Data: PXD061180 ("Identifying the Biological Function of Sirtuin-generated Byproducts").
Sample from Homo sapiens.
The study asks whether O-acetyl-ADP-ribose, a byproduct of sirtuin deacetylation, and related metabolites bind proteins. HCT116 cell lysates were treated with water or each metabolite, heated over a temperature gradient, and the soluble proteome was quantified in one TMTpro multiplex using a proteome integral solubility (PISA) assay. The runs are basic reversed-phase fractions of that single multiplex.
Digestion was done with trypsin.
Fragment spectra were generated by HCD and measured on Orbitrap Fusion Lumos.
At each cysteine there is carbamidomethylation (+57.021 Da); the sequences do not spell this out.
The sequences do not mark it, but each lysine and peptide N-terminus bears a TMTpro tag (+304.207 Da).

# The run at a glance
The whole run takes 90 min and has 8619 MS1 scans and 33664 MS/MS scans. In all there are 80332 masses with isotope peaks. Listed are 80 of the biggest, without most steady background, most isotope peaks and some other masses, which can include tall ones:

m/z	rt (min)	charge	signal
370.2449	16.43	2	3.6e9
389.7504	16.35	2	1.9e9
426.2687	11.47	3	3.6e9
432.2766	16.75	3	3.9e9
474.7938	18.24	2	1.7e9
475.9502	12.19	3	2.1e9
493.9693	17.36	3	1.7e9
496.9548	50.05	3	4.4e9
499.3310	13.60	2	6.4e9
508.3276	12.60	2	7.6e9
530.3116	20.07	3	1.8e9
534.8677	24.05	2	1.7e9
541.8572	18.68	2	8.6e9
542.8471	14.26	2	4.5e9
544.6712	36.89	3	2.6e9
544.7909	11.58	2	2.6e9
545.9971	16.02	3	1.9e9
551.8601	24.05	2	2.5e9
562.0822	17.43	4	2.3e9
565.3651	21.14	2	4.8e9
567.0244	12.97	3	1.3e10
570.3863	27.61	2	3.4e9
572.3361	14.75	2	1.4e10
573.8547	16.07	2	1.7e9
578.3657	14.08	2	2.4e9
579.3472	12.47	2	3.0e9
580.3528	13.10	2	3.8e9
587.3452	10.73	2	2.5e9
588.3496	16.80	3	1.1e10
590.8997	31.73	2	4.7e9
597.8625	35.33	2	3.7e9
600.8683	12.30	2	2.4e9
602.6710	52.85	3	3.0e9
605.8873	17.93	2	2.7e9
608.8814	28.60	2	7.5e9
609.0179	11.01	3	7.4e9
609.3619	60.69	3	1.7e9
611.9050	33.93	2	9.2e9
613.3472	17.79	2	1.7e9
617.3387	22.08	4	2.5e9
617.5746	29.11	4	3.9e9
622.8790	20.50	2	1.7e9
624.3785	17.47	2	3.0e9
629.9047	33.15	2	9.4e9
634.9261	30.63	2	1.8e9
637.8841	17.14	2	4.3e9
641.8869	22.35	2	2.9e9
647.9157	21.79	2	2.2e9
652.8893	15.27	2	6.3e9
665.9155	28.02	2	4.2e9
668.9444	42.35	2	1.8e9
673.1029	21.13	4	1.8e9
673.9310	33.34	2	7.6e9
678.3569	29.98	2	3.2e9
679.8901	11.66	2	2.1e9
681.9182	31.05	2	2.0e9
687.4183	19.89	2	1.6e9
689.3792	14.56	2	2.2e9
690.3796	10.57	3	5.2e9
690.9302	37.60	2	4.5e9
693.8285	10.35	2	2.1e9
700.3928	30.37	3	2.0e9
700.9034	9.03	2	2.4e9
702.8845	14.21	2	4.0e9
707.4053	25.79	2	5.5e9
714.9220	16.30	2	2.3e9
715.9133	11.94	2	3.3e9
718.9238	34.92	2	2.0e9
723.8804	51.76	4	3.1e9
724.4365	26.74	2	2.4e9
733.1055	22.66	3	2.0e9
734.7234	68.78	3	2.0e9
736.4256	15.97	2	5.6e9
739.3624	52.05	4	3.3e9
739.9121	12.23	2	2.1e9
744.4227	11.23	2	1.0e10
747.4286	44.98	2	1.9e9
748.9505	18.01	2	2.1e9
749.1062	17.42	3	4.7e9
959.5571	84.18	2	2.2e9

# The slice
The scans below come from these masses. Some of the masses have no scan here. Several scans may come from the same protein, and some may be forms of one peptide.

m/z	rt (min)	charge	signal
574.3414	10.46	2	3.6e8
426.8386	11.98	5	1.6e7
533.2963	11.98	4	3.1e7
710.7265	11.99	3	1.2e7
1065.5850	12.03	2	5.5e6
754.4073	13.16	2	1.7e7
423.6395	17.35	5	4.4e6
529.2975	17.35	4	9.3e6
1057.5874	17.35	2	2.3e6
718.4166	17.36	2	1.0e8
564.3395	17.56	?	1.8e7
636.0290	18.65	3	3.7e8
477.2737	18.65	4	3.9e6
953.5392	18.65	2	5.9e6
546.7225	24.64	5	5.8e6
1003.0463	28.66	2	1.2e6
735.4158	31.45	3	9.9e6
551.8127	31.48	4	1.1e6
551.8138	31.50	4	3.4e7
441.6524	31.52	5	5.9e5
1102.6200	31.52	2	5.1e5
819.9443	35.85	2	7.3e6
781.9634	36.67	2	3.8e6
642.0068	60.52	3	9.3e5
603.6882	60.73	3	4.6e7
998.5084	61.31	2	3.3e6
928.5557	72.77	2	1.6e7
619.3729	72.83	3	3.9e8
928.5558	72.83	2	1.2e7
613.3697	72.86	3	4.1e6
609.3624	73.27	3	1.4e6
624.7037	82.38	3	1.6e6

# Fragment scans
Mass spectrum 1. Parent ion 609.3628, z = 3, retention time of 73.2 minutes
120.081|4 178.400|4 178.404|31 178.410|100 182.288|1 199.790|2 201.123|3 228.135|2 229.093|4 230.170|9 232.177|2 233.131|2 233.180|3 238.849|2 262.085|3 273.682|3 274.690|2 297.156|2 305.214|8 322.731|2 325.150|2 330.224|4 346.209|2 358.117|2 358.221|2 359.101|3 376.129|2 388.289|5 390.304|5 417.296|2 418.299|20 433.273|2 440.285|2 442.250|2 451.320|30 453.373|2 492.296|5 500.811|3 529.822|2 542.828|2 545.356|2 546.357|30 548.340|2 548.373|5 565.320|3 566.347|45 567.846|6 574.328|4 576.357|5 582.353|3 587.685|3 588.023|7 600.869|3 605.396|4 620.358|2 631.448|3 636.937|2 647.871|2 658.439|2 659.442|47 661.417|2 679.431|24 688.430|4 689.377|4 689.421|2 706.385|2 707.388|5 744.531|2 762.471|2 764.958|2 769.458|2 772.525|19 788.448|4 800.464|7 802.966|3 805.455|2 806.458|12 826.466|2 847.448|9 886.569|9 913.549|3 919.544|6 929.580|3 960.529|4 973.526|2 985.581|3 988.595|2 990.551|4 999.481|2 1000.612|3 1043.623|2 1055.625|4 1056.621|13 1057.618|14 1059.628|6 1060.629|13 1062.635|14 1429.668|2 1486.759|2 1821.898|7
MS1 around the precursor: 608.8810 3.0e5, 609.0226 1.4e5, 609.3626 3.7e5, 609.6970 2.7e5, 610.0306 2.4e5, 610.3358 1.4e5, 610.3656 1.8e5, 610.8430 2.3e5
Best candidate: IQLINNM[+15.9949]LDK
Conf.: 99%
Could also be: nothing close
Identified fragments: b3 (659.442); y2 (566.347); b2 (546.357); y1 (451.320); y3 (679.431); b1 (418.299); b4 (772.525); b5 (886.569); whole tag (305.214); a1 (390.304); y6-CH4SO (990.551); a3 (631.448); b6 (1000.612); y4-CH4SO (762.471); internal NNM[+15.9949] (376.129); y4 (826.466); y2-H2O (548.340); y3-H2O (661.417); a4 (744.531)

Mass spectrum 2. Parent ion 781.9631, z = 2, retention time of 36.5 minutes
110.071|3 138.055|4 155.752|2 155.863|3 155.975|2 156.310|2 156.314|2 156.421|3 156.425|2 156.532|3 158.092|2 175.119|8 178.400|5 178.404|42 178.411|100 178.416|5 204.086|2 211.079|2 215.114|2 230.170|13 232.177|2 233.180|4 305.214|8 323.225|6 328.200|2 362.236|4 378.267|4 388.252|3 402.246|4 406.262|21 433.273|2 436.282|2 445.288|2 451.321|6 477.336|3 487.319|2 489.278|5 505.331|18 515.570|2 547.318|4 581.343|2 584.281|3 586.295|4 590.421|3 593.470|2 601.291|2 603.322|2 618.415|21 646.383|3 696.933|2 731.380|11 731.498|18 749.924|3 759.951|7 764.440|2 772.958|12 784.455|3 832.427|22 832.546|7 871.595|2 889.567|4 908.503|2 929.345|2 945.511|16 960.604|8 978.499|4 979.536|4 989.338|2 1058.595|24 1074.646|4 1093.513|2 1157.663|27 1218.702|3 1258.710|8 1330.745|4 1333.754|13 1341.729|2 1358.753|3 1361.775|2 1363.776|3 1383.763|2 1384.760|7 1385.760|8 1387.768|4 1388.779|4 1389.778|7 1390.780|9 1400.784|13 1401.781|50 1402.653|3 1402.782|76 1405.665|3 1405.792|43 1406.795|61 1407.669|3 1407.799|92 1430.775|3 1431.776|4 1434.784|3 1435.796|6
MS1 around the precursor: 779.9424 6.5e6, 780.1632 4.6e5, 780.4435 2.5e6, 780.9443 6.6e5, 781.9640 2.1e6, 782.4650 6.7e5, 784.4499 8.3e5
Best candidate: TVLITGANSGLGR
Conf.: 99%
Could also be: nothing close
Identified fragments: y12 (1157.663); y11 (1058.595); y9 (832.427); b3 (618.415); b1 (406.262); b2 (505.331); b4 (731.498); y10 (945.511); precursor-H2O^2 (772.958); y8 (731.380); y1 (175.119); whole tag (305.214); b7 (960.604); b5 (832.546); y5 (489.278); a1 (378.267); b6 (889.567); b8 (1074.646); y4 (402.246); y6-NH3 (586.295); a2 (477.336); b10 (1218.702); a3 (590.421); y6 (603.322); b2-H2O (487.319); y1-NH3 (158.092); y2-NH3 (215.114); y3-NH3 (328.200)

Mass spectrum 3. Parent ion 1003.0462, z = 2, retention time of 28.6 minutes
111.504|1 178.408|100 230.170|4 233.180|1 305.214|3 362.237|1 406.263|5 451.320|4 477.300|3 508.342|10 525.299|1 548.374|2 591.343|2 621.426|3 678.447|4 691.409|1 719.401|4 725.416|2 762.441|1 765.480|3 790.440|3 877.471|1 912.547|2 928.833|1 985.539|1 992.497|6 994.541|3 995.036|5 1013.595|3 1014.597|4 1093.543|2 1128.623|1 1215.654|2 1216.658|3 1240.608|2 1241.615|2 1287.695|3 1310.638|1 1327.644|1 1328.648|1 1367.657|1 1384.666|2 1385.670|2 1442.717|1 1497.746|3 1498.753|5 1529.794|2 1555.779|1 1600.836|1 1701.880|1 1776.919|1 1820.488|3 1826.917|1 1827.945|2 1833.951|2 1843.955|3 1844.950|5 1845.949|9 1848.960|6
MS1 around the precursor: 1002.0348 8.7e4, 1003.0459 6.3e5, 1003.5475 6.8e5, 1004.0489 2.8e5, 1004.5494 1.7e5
Best candidate: TANQASDTFSGIGK
Conf.: 99%
Could also be: nothing close
Identified fragments: y2 (508.342); b7 (992.497); b1 (406.263); precursor-NH3^2 13C (995.036); y7 13C (1014.597); y1 (451.320); y4 (678.447); b4 (719.401); y7 (1013.595); whole tag (305.214); y5 (765.480); precursor-NH3^2 (994.541); b5 (790.440); b2 (477.300); y3 (621.426); b12 (1497.746); y9 (1215.654); b8 (1093.543); b11 13C (1385.670); b3 (591.343); b9 13C (1241.615); b11 (1384.666); y6 (912.547); b9 (1240.608); b10 13C (1328.648); b10 (1327.644); b6 (877.471); a4 (691.409); y8 (1128.623); a5 (762.441)

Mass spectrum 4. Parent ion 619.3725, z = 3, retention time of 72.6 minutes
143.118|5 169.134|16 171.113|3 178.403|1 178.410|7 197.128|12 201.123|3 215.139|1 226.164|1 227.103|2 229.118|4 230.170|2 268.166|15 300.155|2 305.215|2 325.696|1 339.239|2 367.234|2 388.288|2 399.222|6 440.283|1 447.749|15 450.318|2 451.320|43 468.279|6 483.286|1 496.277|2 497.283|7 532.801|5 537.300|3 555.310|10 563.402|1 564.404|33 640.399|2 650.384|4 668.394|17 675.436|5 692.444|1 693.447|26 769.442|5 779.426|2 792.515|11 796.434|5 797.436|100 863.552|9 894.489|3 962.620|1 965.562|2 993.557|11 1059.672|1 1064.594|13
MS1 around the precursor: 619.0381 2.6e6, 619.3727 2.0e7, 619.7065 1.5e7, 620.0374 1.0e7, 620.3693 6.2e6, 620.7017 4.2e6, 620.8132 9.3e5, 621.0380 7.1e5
Best candidate: YSLEPVAVELK
Conf.: 99%
Could also be: nothing close
Identified fragments: b4 (797.436); y1 (451.320); y2 (564.404); y3 (693.447); b3 (668.394); internal PV-CO (169.134); internal PVA (268.166); b7 (1064.594); internal PV (197.128); y4 (792.515); b6 (993.557); b2 (555.310); y5 (863.552); internal VAVE (399.222); b1 (468.279); internal VA-CO (143.118); y3-H2O (675.436); a4 (769.442); internal VE (229.118); b3-H2O (650.384); b2-H2O (537.300); b5 (894.489); internal VA (171.113); internal SL (201.123); a6 (965.562); whole tag (305.215); a3 (640.399); internal PVAV (367.234); internal AVE (300.155); b4-H2O (779.426); internal EP (227.103); internal PVAVE (496.277); y6 (962.620); a1 (440.283); y7 (1059.672); y1^2 (226.164)

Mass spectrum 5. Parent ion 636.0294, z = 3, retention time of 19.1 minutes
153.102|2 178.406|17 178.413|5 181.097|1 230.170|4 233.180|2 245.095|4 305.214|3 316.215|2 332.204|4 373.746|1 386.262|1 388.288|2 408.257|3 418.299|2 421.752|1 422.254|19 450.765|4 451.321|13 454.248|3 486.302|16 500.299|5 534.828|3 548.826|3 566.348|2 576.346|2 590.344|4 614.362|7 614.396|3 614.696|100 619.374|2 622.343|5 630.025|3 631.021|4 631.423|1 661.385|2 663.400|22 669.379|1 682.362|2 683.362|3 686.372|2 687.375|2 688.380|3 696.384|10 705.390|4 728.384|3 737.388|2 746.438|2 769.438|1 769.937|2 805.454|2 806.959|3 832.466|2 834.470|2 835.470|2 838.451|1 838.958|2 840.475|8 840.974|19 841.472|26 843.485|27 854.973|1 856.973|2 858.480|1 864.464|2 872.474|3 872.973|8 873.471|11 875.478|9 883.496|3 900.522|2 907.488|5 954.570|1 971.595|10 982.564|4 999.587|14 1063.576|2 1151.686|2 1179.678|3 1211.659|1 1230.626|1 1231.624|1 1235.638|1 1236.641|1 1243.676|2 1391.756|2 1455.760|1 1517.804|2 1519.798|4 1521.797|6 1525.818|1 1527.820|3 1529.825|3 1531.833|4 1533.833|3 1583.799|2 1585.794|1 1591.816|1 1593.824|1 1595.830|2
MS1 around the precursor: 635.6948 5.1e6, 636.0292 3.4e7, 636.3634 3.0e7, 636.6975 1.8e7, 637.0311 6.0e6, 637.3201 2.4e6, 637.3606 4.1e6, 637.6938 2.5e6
Best candidate: LGRPDGVPM[+15.9949]PDK
Conf.: 99%
Could also be: nothing close
Identified fragments: precursor-CH4SO^3 (614.696); y5-CH4SO (843.485); y3 (663.400); b5^2 (422.254); b7 (999.587); y1 (451.321); a7 (971.595); b7^2 (500.299); b9^2 (622.343); y5 (907.488); b7-NH3 (982.564); b6^2 (450.765); y3^2 (332.204); b6-NH3 (883.496); precursor-H2O^3 (630.025); b9-CH4SO (1179.678); b11^2 (728.384); b8^2 (548.826); y5^2 (454.248); b3-NH3 (614.396); whole tag (305.214); b11-CH4SO (1391.756); b1 (418.299); y7 (1063.576); b3^2 (316.215); y4-CH4SO (746.438); b9 (1243.676); y2 (566.348); b6 (900.522); b3 (631.423); b11 (1455.760); y9-CH4SO (1211.659)

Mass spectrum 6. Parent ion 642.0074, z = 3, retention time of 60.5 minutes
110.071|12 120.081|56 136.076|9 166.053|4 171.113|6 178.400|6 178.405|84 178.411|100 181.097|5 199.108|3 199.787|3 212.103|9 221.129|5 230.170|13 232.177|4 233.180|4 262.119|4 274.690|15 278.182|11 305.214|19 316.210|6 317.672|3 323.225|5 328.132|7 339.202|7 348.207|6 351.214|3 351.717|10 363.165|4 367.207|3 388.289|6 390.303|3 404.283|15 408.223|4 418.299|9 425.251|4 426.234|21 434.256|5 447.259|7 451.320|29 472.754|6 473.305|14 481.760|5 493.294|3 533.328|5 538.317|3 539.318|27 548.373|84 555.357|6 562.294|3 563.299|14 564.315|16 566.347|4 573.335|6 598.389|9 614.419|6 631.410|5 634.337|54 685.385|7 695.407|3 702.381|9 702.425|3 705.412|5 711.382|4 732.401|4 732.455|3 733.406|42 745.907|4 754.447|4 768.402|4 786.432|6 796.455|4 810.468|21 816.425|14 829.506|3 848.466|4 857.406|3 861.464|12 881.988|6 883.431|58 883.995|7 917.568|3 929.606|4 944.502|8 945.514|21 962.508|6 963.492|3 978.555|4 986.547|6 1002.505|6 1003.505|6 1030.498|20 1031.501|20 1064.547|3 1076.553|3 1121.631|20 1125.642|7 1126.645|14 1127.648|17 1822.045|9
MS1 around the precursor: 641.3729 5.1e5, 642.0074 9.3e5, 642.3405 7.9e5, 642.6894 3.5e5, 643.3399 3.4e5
Best candidate: VCFGDFPTM[+15.9949]PK via the M+1 peak
Conf.: 99%
Could also be: nothing close
Identified fragments: y2 (548.373); b5 (883.431); imm. F (120.081); y1 (451.320); b6 13C (1031.501); b6 (1030.498); whole tag (305.214); b2 (564.315); b1 (404.283); y2^2 (274.690); y5^2 (447.259); a6 13C (1003.505); y3^2 (348.207); a6 (1002.505); y3-CH4SO^2 (316.210); y3-CH4SO (631.410); y4 (796.455); b4 (768.402); b3 (711.382); y3 (695.407); y5-CH4SO (829.506); y4-CH4SO (732.455)

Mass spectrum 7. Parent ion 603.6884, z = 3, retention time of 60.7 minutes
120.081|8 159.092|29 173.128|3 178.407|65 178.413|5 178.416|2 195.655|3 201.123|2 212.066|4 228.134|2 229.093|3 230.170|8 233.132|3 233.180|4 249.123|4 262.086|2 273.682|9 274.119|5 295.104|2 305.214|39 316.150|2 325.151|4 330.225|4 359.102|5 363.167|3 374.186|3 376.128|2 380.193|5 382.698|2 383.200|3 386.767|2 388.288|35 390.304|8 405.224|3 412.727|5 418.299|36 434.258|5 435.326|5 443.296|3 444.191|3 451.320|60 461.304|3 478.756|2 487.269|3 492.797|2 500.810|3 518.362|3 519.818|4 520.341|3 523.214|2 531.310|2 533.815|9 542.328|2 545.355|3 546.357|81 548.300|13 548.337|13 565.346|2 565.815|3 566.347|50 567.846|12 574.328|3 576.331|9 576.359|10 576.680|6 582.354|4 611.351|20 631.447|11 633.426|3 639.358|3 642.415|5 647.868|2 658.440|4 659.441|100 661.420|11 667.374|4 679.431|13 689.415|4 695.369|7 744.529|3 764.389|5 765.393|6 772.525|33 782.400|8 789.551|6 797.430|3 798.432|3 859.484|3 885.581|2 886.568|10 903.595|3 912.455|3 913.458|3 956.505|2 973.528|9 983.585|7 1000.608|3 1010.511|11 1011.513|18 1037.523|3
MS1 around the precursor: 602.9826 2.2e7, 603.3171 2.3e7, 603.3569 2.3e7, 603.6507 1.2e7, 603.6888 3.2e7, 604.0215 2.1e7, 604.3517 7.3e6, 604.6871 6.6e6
Against scan 1, this peptide measures about 17.02 Da lighter. Recurring here: scan 1's b1, b2, b3, b4, b5, y1, y2 and y3. Shifted by that mass: that scan's b6 to 983.585.
Best candidate: IQLINN[-17.0265]M[+15.9949]LDK
Conf.: 70%
Could also be: another sequence or form, 30%
Identified fragments: b3 (659.441); b2 (546.357); y1 (451.320); y2 (566.347); whole tag (305.214); b1 (418.299); b4 (772.525); y3 (679.431); y2-H2O (548.337); a3 (631.447); y3-H2O (661.420); b5 (886.568); y6-CH4SO (973.528); a1 (390.304); b6 (983.585); b3-NH3 (642.415); internal NN[-17.0265]M[+15.9949] (359.102); precursor-CH4SO^3 (582.354); internal INN[-17.0265] (325.151); internal NN[-17.0265] (212.066); a4 (744.529); a2 (518.362); y5-CH4SO (859.484); y6 (1037.523); y4-NH3^2 (405.224); internal IN (228.134)

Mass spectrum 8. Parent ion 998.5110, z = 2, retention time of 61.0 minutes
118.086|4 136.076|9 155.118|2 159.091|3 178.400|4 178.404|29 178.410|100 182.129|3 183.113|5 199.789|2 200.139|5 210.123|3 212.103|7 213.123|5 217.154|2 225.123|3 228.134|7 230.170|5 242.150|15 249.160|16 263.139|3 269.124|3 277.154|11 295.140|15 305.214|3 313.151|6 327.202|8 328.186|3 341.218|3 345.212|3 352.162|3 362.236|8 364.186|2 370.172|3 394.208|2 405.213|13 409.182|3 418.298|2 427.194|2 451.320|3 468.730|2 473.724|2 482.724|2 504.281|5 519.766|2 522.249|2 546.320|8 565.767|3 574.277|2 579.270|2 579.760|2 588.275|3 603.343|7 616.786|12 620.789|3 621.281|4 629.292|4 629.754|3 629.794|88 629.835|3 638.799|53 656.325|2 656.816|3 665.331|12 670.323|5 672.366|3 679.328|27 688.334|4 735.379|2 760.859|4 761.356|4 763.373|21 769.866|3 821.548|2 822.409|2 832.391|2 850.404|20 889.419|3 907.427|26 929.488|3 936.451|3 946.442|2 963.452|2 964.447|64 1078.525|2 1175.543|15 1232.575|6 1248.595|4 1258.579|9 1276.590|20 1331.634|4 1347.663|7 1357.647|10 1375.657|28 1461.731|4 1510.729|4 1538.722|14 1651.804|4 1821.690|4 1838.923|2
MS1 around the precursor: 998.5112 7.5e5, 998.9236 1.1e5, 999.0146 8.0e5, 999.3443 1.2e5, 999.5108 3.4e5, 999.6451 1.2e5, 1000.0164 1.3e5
Best candidate: GPSGCSGGPNTVYLQVV
Conf.: 99%
Could also be: nothing close
Identified fragments: b8 (964.447); b12 (1375.657); b7 (907.427); b5 (763.373); b11 (1276.590); b6 (850.404); b10 (1175.543); internal PNT-H2O (295.140); b13 (1538.722); internal YLQ (405.213); b12-H2O (1357.647); b11-H2O (1258.579); imm. Y (136.076); b1 (362.236); y3-H2O (327.202); b3 (546.320); a12 (1347.663); b4 (603.343); internal GGP (212.103); internal PNT (313.151); internal VYLQ (504.281); a13 (1510.729); a11 (1248.595); b14 (1651.804); y1 (118.086); internal LQV (341.218); internal GPN (269.124); y3 (345.212); y3-NH3 (328.186); b7-H2O (889.419); a8 (936.451); internal GPNT (370.172); whole tag (305.214); a6 (822.409); a5 (735.379); b8-H2O (946.442); b6-H2O (832.391); internal TVY (364.186); y2 (217.154)

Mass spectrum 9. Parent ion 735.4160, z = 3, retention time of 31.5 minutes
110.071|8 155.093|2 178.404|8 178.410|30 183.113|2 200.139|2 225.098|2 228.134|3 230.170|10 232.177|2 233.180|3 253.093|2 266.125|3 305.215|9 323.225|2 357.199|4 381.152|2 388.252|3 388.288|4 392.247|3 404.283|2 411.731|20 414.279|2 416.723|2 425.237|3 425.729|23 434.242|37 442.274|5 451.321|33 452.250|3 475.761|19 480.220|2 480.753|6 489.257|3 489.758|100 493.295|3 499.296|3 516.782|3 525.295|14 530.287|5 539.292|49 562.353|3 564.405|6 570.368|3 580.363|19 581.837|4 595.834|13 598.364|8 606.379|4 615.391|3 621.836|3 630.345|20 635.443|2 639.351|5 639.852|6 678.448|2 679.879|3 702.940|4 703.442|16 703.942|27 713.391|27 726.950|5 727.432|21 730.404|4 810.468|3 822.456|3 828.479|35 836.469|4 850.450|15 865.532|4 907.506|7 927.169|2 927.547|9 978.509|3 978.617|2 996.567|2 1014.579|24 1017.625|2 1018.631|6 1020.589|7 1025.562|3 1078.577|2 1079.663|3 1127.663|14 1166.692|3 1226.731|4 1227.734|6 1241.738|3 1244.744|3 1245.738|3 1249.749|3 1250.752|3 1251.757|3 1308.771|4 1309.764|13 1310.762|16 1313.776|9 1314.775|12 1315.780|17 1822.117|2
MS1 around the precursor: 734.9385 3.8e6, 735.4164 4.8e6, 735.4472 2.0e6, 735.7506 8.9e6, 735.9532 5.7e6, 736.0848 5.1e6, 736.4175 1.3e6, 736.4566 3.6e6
Best candidate: HGVDHQVISVTFEK
Conf.: 99%
Could also be: nothing close
Identified fragments: b6^2 (489.758); b7^2 (539.292); y4 (828.479); y1 (451.321); b4 (713.391); y6 (1014.579); b5^2 (425.729); y3 (727.432); b9-H2O^2 (630.345); y2 (580.363); b5 (850.450); y7 (1127.663); b8^2 (595.834); y5 (927.547); whole tag (305.215); imm. H (110.071); b3 (598.364); b6-H2O^2 (480.753); b9^2 13C (639.852); y8 13C (1227.734); b7-H2O^2 (530.287); b1 (442.274); b9^2 (639.351); b11-H2O^2 (730.404); y8 (1226.731); b4^2 (357.199); b2 (499.296); b6 (978.509); internal HQ (266.125); b10-H2O^2 (679.879); y2-H2O (562.353); y4-H2O (810.468); a5 (822.456); internal QV (228.134); a3 (570.368); internal DH-CO (225.098); internal DHQ (381.152); y6-H2O (996.567); b5-H2O^2 (416.723); a1 (414.279); internal QV-CO (200.139); internal DH (253.093); internal VDHQ (480.220)

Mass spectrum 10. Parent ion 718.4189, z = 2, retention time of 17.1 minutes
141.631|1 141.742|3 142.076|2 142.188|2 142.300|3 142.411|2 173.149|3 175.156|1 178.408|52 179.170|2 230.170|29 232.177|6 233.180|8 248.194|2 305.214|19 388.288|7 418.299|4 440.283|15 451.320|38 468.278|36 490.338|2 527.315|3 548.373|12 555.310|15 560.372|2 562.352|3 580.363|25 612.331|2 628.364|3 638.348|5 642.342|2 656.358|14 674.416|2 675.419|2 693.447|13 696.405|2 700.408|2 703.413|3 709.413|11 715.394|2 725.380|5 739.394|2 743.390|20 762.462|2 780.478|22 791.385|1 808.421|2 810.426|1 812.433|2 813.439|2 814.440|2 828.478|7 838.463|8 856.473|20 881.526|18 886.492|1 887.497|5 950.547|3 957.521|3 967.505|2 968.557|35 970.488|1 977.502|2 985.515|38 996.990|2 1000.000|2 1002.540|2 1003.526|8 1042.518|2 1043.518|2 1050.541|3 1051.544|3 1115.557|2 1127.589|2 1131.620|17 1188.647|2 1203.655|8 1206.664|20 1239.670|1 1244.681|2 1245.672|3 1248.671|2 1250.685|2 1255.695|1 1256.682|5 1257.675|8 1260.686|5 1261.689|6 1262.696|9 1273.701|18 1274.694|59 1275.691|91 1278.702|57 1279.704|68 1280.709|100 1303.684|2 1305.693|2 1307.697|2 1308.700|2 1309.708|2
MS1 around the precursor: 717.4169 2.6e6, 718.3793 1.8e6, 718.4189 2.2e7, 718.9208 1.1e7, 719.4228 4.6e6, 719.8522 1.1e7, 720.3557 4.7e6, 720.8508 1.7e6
Best candidate: YSTSLEK
Conf.: 99%
Could also be: nothing close
Identified fragments: b6 (985.515); y1 (451.320); b1 (468.278); y6 (968.557); y2 (580.363); y4 (780.478); b5 (856.473); b4 (743.390); whole tag (305.214); y5 (881.526); a1 (440.283); b2 (555.310); b3 (656.358); y3 (693.447); precursor-H2O^2 (709.413); b5-H2O (838.463); a5 (828.478); b4-H2O (725.380); b3-H2O (638.348); a6 (957.521); a3 (628.364); y2-H2O (562.352); a2 (527.315); y6-H2O (950.547); y4-H2O (762.462); b6-H2O (967.505); a4 (715.394)

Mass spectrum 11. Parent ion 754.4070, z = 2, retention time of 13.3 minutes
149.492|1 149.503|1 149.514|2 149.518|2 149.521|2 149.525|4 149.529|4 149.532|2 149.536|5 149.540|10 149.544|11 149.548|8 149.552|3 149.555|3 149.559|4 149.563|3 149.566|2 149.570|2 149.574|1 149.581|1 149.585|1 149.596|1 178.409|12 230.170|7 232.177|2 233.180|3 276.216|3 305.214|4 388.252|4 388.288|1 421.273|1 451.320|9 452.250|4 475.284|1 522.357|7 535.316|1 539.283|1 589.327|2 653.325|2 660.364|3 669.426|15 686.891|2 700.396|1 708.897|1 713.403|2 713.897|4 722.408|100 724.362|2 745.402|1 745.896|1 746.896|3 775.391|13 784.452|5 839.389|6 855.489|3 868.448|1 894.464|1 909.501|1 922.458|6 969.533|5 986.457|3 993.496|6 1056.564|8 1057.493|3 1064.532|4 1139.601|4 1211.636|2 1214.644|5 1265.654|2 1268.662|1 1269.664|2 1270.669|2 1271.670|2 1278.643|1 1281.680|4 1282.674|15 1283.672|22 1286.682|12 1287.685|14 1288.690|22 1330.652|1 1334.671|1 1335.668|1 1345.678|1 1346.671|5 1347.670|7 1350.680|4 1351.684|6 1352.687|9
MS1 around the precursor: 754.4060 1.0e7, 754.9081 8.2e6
Best candidate: M[+15.9949]SNADFAK
Conf.: 99%
Could also be: nothing close
Identified fragments: precursor-CH4SO^2 (722.408); y3 (669.426); b5-CH4SO (775.391); y1 (451.320); y7 (1056.564); y2 (522.357); b5 (839.389); b7-CH4SO (993.496); b6-CH4SO (922.458); y6 (969.533); y4 (784.452); whole tag (305.214); b1 (452.250); y5 (855.489); b4-CH4SO (660.364); b7 (1057.493); b6 (986.457); b3-CH4SO (589.327); b3 (653.325); b4 (724.362); precursor-NH3^2 (745.896); b2-CH4SO (475.284); precursor-H2O^2 (745.402); b2 (539.283)

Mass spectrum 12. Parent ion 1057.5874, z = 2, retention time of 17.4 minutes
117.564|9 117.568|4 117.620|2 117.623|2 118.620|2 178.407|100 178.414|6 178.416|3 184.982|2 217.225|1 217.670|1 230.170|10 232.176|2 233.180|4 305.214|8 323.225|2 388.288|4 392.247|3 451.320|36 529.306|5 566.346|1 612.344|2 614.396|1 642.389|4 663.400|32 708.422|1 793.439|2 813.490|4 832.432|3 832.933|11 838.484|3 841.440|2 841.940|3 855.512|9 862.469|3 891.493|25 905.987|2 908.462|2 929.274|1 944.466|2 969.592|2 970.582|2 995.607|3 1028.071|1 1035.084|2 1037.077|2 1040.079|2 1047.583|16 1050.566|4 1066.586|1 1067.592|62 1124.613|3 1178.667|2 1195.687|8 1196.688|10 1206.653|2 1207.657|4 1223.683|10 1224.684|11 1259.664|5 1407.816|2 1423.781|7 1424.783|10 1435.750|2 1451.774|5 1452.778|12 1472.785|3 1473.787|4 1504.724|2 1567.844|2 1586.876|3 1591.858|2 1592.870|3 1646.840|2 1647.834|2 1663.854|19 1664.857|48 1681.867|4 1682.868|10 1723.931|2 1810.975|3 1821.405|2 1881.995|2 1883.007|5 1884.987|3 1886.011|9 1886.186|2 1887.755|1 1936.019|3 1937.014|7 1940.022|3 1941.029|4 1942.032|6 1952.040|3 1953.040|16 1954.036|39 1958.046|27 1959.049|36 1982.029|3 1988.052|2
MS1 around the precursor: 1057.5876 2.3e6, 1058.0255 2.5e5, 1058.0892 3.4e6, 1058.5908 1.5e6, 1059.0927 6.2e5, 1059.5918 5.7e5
Against scan 5, this peptide measures about 208.09 Da heavier. Shared peaks include scan 5's y1, y2 and y3. Shifted by that mass, divided by the ion's charge: scan 5's b9 to 1451.774 (b11 here), b11 to 1663.854 (b13 here), b11^2 to 832.432 (b13^2 here).
Best candidate: SHLGRPDGVPMPDK
Conf.: 99%
Could also be: nothing close
Identified fragments: b7 (1067.592); y1 (451.320); y3 (663.400); y5 (891.493); b13 (1663.854); y7 (1047.583); b9 13C (1224.684); a9 13C (1196.688); b9 (1223.683); a11 13C (1424.783); b5 (855.512); whole tag (305.214); a9 (1195.687); a11 (1423.781); b2 (529.306); b11 (1451.774); y9 (1259.664); b7-NH3 (1050.566); y11 13C (1473.787); b3 (642.389); b13^2 (832.432); y11 (1472.785); b1 (392.247); b8 (1124.613); b5-NH3 (838.484); b13-NH3 13C (1647.834); b13-NH3 (1646.840); b9-NH3 (1206.653); y12^2 (793.439); b9^2 (612.344); y2 (566.346); a3 (614.396)

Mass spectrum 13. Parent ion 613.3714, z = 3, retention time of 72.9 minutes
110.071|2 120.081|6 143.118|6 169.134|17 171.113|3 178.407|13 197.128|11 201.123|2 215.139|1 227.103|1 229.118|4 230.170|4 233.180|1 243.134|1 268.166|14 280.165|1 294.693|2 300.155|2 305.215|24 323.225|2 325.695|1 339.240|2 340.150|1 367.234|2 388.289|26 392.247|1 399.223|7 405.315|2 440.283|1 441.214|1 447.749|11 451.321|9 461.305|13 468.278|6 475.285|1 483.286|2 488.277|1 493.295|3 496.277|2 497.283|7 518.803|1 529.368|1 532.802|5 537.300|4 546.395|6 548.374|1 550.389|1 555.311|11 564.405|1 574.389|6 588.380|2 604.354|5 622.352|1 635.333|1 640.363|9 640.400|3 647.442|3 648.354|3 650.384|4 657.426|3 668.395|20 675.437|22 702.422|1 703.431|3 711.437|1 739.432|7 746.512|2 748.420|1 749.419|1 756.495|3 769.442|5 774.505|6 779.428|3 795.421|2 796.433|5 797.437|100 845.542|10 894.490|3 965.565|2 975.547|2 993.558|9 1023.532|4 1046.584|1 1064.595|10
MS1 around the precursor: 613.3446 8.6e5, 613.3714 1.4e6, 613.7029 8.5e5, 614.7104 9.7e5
Against scan 4, this peptide measures about 18.00 Da lighter. Shared peaks include that scan's b2, b3, b4, b5, b6, b7, y1 and y2. Moved by the same mass: that scan's y3 to 675.437, y4 to 774.505, y5 to 845.542.
Best candidate: YSLEPVAVE[-18.0106]LK
Conf.: 80%
Could also be: another sequence or form, 20%
Identified fragments: b4 (797.437); whole tag (305.215); y3 (675.437); b3 (668.395); internal PV-CO (169.134); internal PVA (268.166); internal PV (197.128); b2 (555.311); b7 (1064.595); y5 (845.542); b6 (993.558); y1 (451.321); b1 (468.278); y4 (774.505); y2-H2O (546.395); internal VA-CO (143.118); a4 (769.442); b3-H2O (650.384); b2-H2O (537.300); b5 (894.490); internal VA (171.113); a3 (640.400); y3-H2O (657.426); y4-H2O (756.495); b4-H2O (779.428); a6 (965.565); internal SL (201.123); internal PVAV (367.234); b6-H2O (975.547); y2 (564.405); internal LE-CO (215.139); a1 (440.283); b7-H2O (1046.584); internal EP (227.103); internal LE (243.134)

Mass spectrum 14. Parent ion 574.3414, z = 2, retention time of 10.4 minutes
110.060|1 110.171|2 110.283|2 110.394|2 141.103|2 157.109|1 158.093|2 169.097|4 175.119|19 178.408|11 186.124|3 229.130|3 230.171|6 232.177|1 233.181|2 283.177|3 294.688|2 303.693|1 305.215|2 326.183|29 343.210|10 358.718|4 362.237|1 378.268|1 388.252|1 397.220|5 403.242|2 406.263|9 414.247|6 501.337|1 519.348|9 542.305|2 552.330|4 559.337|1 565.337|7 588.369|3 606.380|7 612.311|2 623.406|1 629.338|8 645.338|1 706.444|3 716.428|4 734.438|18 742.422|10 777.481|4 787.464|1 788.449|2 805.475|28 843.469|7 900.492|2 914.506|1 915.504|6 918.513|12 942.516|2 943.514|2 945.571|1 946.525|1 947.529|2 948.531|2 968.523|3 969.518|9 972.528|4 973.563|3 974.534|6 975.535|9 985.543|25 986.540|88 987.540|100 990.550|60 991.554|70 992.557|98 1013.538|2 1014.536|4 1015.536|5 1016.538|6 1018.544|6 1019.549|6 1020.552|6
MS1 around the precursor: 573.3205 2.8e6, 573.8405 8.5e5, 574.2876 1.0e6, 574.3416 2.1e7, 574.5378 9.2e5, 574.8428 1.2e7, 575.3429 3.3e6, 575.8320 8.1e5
Best candidate: TISQAPAR
Conf.: 99%
Could also be: nothing close
Identified fragments: y3-NH3 (326.183); b5 (805.475); y1 (175.119); b4 (734.438); y7 (742.422); y3 (343.210); b1 (406.263); b2 (519.348); y6 (629.338); precursor-H2O^2 (565.337); b3 (606.380); y4 (414.247); y4-NH3 (397.220); a5 (777.481); b4-H2O (716.428); b7 (973.563); y2-NH3 (229.130); a4 (706.444); b3-H2O (588.369); y5 (542.305); whole tag (305.215); y1-NH3 (158.093); b5-NH3 (788.449); y6-NH3 (612.311); b5-H2O (787.464); y1-H2O (157.109); a7 (945.571); a1 (378.268); b2-H2O (501.337)

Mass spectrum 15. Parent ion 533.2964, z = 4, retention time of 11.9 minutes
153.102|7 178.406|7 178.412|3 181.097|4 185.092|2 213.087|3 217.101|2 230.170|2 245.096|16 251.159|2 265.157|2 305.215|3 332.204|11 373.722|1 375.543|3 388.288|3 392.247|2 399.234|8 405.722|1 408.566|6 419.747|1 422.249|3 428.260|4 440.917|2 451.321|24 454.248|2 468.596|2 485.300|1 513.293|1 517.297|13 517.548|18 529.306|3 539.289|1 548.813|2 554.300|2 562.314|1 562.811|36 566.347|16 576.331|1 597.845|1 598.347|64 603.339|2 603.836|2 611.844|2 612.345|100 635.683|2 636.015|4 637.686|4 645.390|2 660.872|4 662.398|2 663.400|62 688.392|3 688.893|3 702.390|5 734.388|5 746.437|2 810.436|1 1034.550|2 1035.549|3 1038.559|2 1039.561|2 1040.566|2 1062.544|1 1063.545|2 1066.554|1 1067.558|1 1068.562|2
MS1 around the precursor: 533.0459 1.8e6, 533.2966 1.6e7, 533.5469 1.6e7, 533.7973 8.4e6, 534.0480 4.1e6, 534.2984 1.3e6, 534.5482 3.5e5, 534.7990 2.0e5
Compared with scan 12, this peptide measures about 16.00 Da heavier. The peaks in common include scan 12's b1, b2, b9^2, y1, y2 and y3.
Best candidate: SHLGRPDGVPM[+15.9949]PDK
Conf.: 99%
Could also be: nothing close
Identified fragments: b9^2 (612.345); y3 (663.400); b8^2 (562.811); y1 (451.321); precursor-CH4SO^4 13C (517.548); internal PM[+15.9949] (245.096); y2 (566.347); precursor-CH4SO^4 (517.297); y3^2 (332.204); b9^3 (408.566); b11^2 (734.388); b10^2 (660.872); b5^2 (428.260); b8^3 (375.543); whole tag (305.215); internal PD (213.087); y5-CH4SO^2 (422.249); b2 (529.306); y5^2 (454.248); y3-H2O (645.390); b8-NH3^2 (554.300); internal PM[+15.9949]-CO (217.101); b2^2 (265.157); b1 (392.247); b10^3 (440.917); b9-NH3^2 (603.836); b9-H2O^2 (603.339); internal PD-CO (185.092); y4-CH4SO (746.437); y4^2 (405.722); y4 (810.436); y4-CH4SO^2 (373.722); b5-NH3^2 (419.747)

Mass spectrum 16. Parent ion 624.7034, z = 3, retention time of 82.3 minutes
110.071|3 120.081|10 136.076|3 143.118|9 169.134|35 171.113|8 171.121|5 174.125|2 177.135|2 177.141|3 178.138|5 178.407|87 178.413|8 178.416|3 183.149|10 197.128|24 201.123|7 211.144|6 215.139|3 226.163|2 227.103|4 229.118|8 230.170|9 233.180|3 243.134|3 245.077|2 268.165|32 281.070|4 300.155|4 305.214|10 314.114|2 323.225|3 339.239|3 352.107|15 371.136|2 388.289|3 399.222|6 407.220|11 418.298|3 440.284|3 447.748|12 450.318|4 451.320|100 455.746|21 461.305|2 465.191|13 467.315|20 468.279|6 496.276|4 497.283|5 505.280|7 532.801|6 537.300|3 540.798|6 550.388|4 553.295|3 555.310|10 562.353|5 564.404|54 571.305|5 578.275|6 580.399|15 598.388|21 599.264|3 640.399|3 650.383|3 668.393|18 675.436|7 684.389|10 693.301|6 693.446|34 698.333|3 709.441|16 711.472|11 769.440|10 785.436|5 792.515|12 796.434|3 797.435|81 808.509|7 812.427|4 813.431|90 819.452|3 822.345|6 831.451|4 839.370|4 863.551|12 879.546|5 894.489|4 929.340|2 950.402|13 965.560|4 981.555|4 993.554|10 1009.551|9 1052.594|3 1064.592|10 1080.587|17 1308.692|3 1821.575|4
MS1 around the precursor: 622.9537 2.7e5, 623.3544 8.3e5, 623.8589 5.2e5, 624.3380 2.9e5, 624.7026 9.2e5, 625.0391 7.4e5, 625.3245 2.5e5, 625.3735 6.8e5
Compared with scan 4, the neutral mass is about 15.99 Da heavier. Shared peaks include scan 4's b3, b4, y1, y1^2, y2, y3, y4 and y5. Moved by the same mass: that scan's b6 to 1009.551, b7 to 1080.587.
Best candidate: YSLEP[+15.9949]VAVELK
Conf.: 55%
Could also be: another sequence or form, 45%
Identified fragments: y1 (451.320); b4 (797.435); y2 (564.404); y3 (693.446); b3 (668.393); b7 (1080.587); y4 (792.515); y5 (863.551); b2 (555.310); a4 (769.440); whole tag (305.214); b6 (1009.551); y3-H2O (675.436); internal VAVE (399.222); b1 (468.279); internal AVE (300.155); a6 (981.555); b2-H2O (537.300); a7 (1052.594); a3 (640.399); a1 (440.284); b9 (1308.692); b3-H2O (650.383); imm. Y (136.076); y1^2 (226.163)

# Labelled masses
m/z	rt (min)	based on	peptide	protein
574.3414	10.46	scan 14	TISQAPAR	ELAC2
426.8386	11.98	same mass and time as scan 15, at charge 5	SHLGRPDGVPM[+15.9949]PDK	PGK1 (or a close relative)
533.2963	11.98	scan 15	SHLGRPDGVPM[+15.9949]PDK	PGK1 (or a close relative)
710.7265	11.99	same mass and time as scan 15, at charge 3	SHLGRPDGVPM[+15.9949]PDK	PGK1 (or a close relative)
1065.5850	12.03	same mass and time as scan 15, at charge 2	SHLGRPDGVPM[+15.9949]PDK	PGK1 (or a close relative)
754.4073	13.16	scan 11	M[+15.9949]SNADFAK	SART3
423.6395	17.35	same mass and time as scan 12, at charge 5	SHLGRPDGVPMPDK	PGK1 (or a close relative)
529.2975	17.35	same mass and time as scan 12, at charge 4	SHLGRPDGVPMPDK	PGK1 (or a close relative)
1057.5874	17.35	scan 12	SHLGRPDGVPMPDK	PGK1 (or a close relative)
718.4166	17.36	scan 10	YSTSLEK	SART3
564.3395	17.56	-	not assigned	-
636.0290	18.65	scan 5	LGRPDGVPM[+15.9949]PDK	PGK1 (or a close relative)
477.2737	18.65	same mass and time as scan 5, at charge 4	LGRPDGVPM[+15.9949]PDK	PGK1 (or a close relative)
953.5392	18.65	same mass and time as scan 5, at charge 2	LGRPDGVPM[+15.9949]PDK	PGK1 (or a close relative)
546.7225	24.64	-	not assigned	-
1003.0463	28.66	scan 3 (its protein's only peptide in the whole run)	TANQASDTFSGIGK	ADIRF (rests on one peptide)
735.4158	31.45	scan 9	HGVDHQVISVTFEK	SART3
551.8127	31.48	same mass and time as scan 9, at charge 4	HGVDHQVISVTFEK	SART3
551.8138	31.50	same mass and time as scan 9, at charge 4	HGVDHQVISVTFEK	SART3
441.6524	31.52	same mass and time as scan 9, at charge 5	HGVDHQVISVTFEK	SART3
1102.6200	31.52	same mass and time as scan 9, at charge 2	HGVDHQVISVTFEK	SART3
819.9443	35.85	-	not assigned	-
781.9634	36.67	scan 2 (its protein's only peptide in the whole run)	TVLITGANSGLGR	RDH14 (rests on one peptide)
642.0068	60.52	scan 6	VCFGDFPTM[+15.9949]PK via the M+1 peak	ELAC2
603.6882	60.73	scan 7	IQLINN[-17.0265]M[+15.9949]LDK (uncertain)	PGK1, if the peptide is right
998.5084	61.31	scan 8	GPSGCSGGPNTVYLQVV	ELAC2
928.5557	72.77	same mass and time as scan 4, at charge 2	YSLEPVAVELK	PGK1
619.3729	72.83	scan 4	YSLEPVAVELK	PGK1
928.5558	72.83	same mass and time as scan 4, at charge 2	YSLEPVAVELK	PGK1
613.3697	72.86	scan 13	YSLEPVAVE[-18.0106]LK (uncertain)	PGK1, if the peptide is right
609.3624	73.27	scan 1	IQLINNM[+15.9949]LDK	PGK1
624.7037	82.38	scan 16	YSLEP[+15.9949]VAVELK (uncertain)	PGK1, if the peptide is right

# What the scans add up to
- Scans 1, 4, 5, 12 and 15: 4 peptides of Phosphoglycerate kinase 1 (PGK1, P00558). These scans cover residues 62-86 and 221-230 of its 417 residues. 2 of the peptides could also come from a close relative. Scans 7, 13 and 16 may belong here too.
- Scans 6, 8 and 14: 3 peptides of Zinc phosphodiesterase ELAC protein 2 (ELAC2, Q9BQ52). These scans cover residues 21-28, 47-63 and 752-762 of its 826 residues.
- Scans 9, 10 and 11: 3 peptides of Spliceosome associated factor 3, U4/U6 recycling protein (SART3, Q15020). These scans cover residues 392-405, 794-800 and 951-958 of its 963 residues.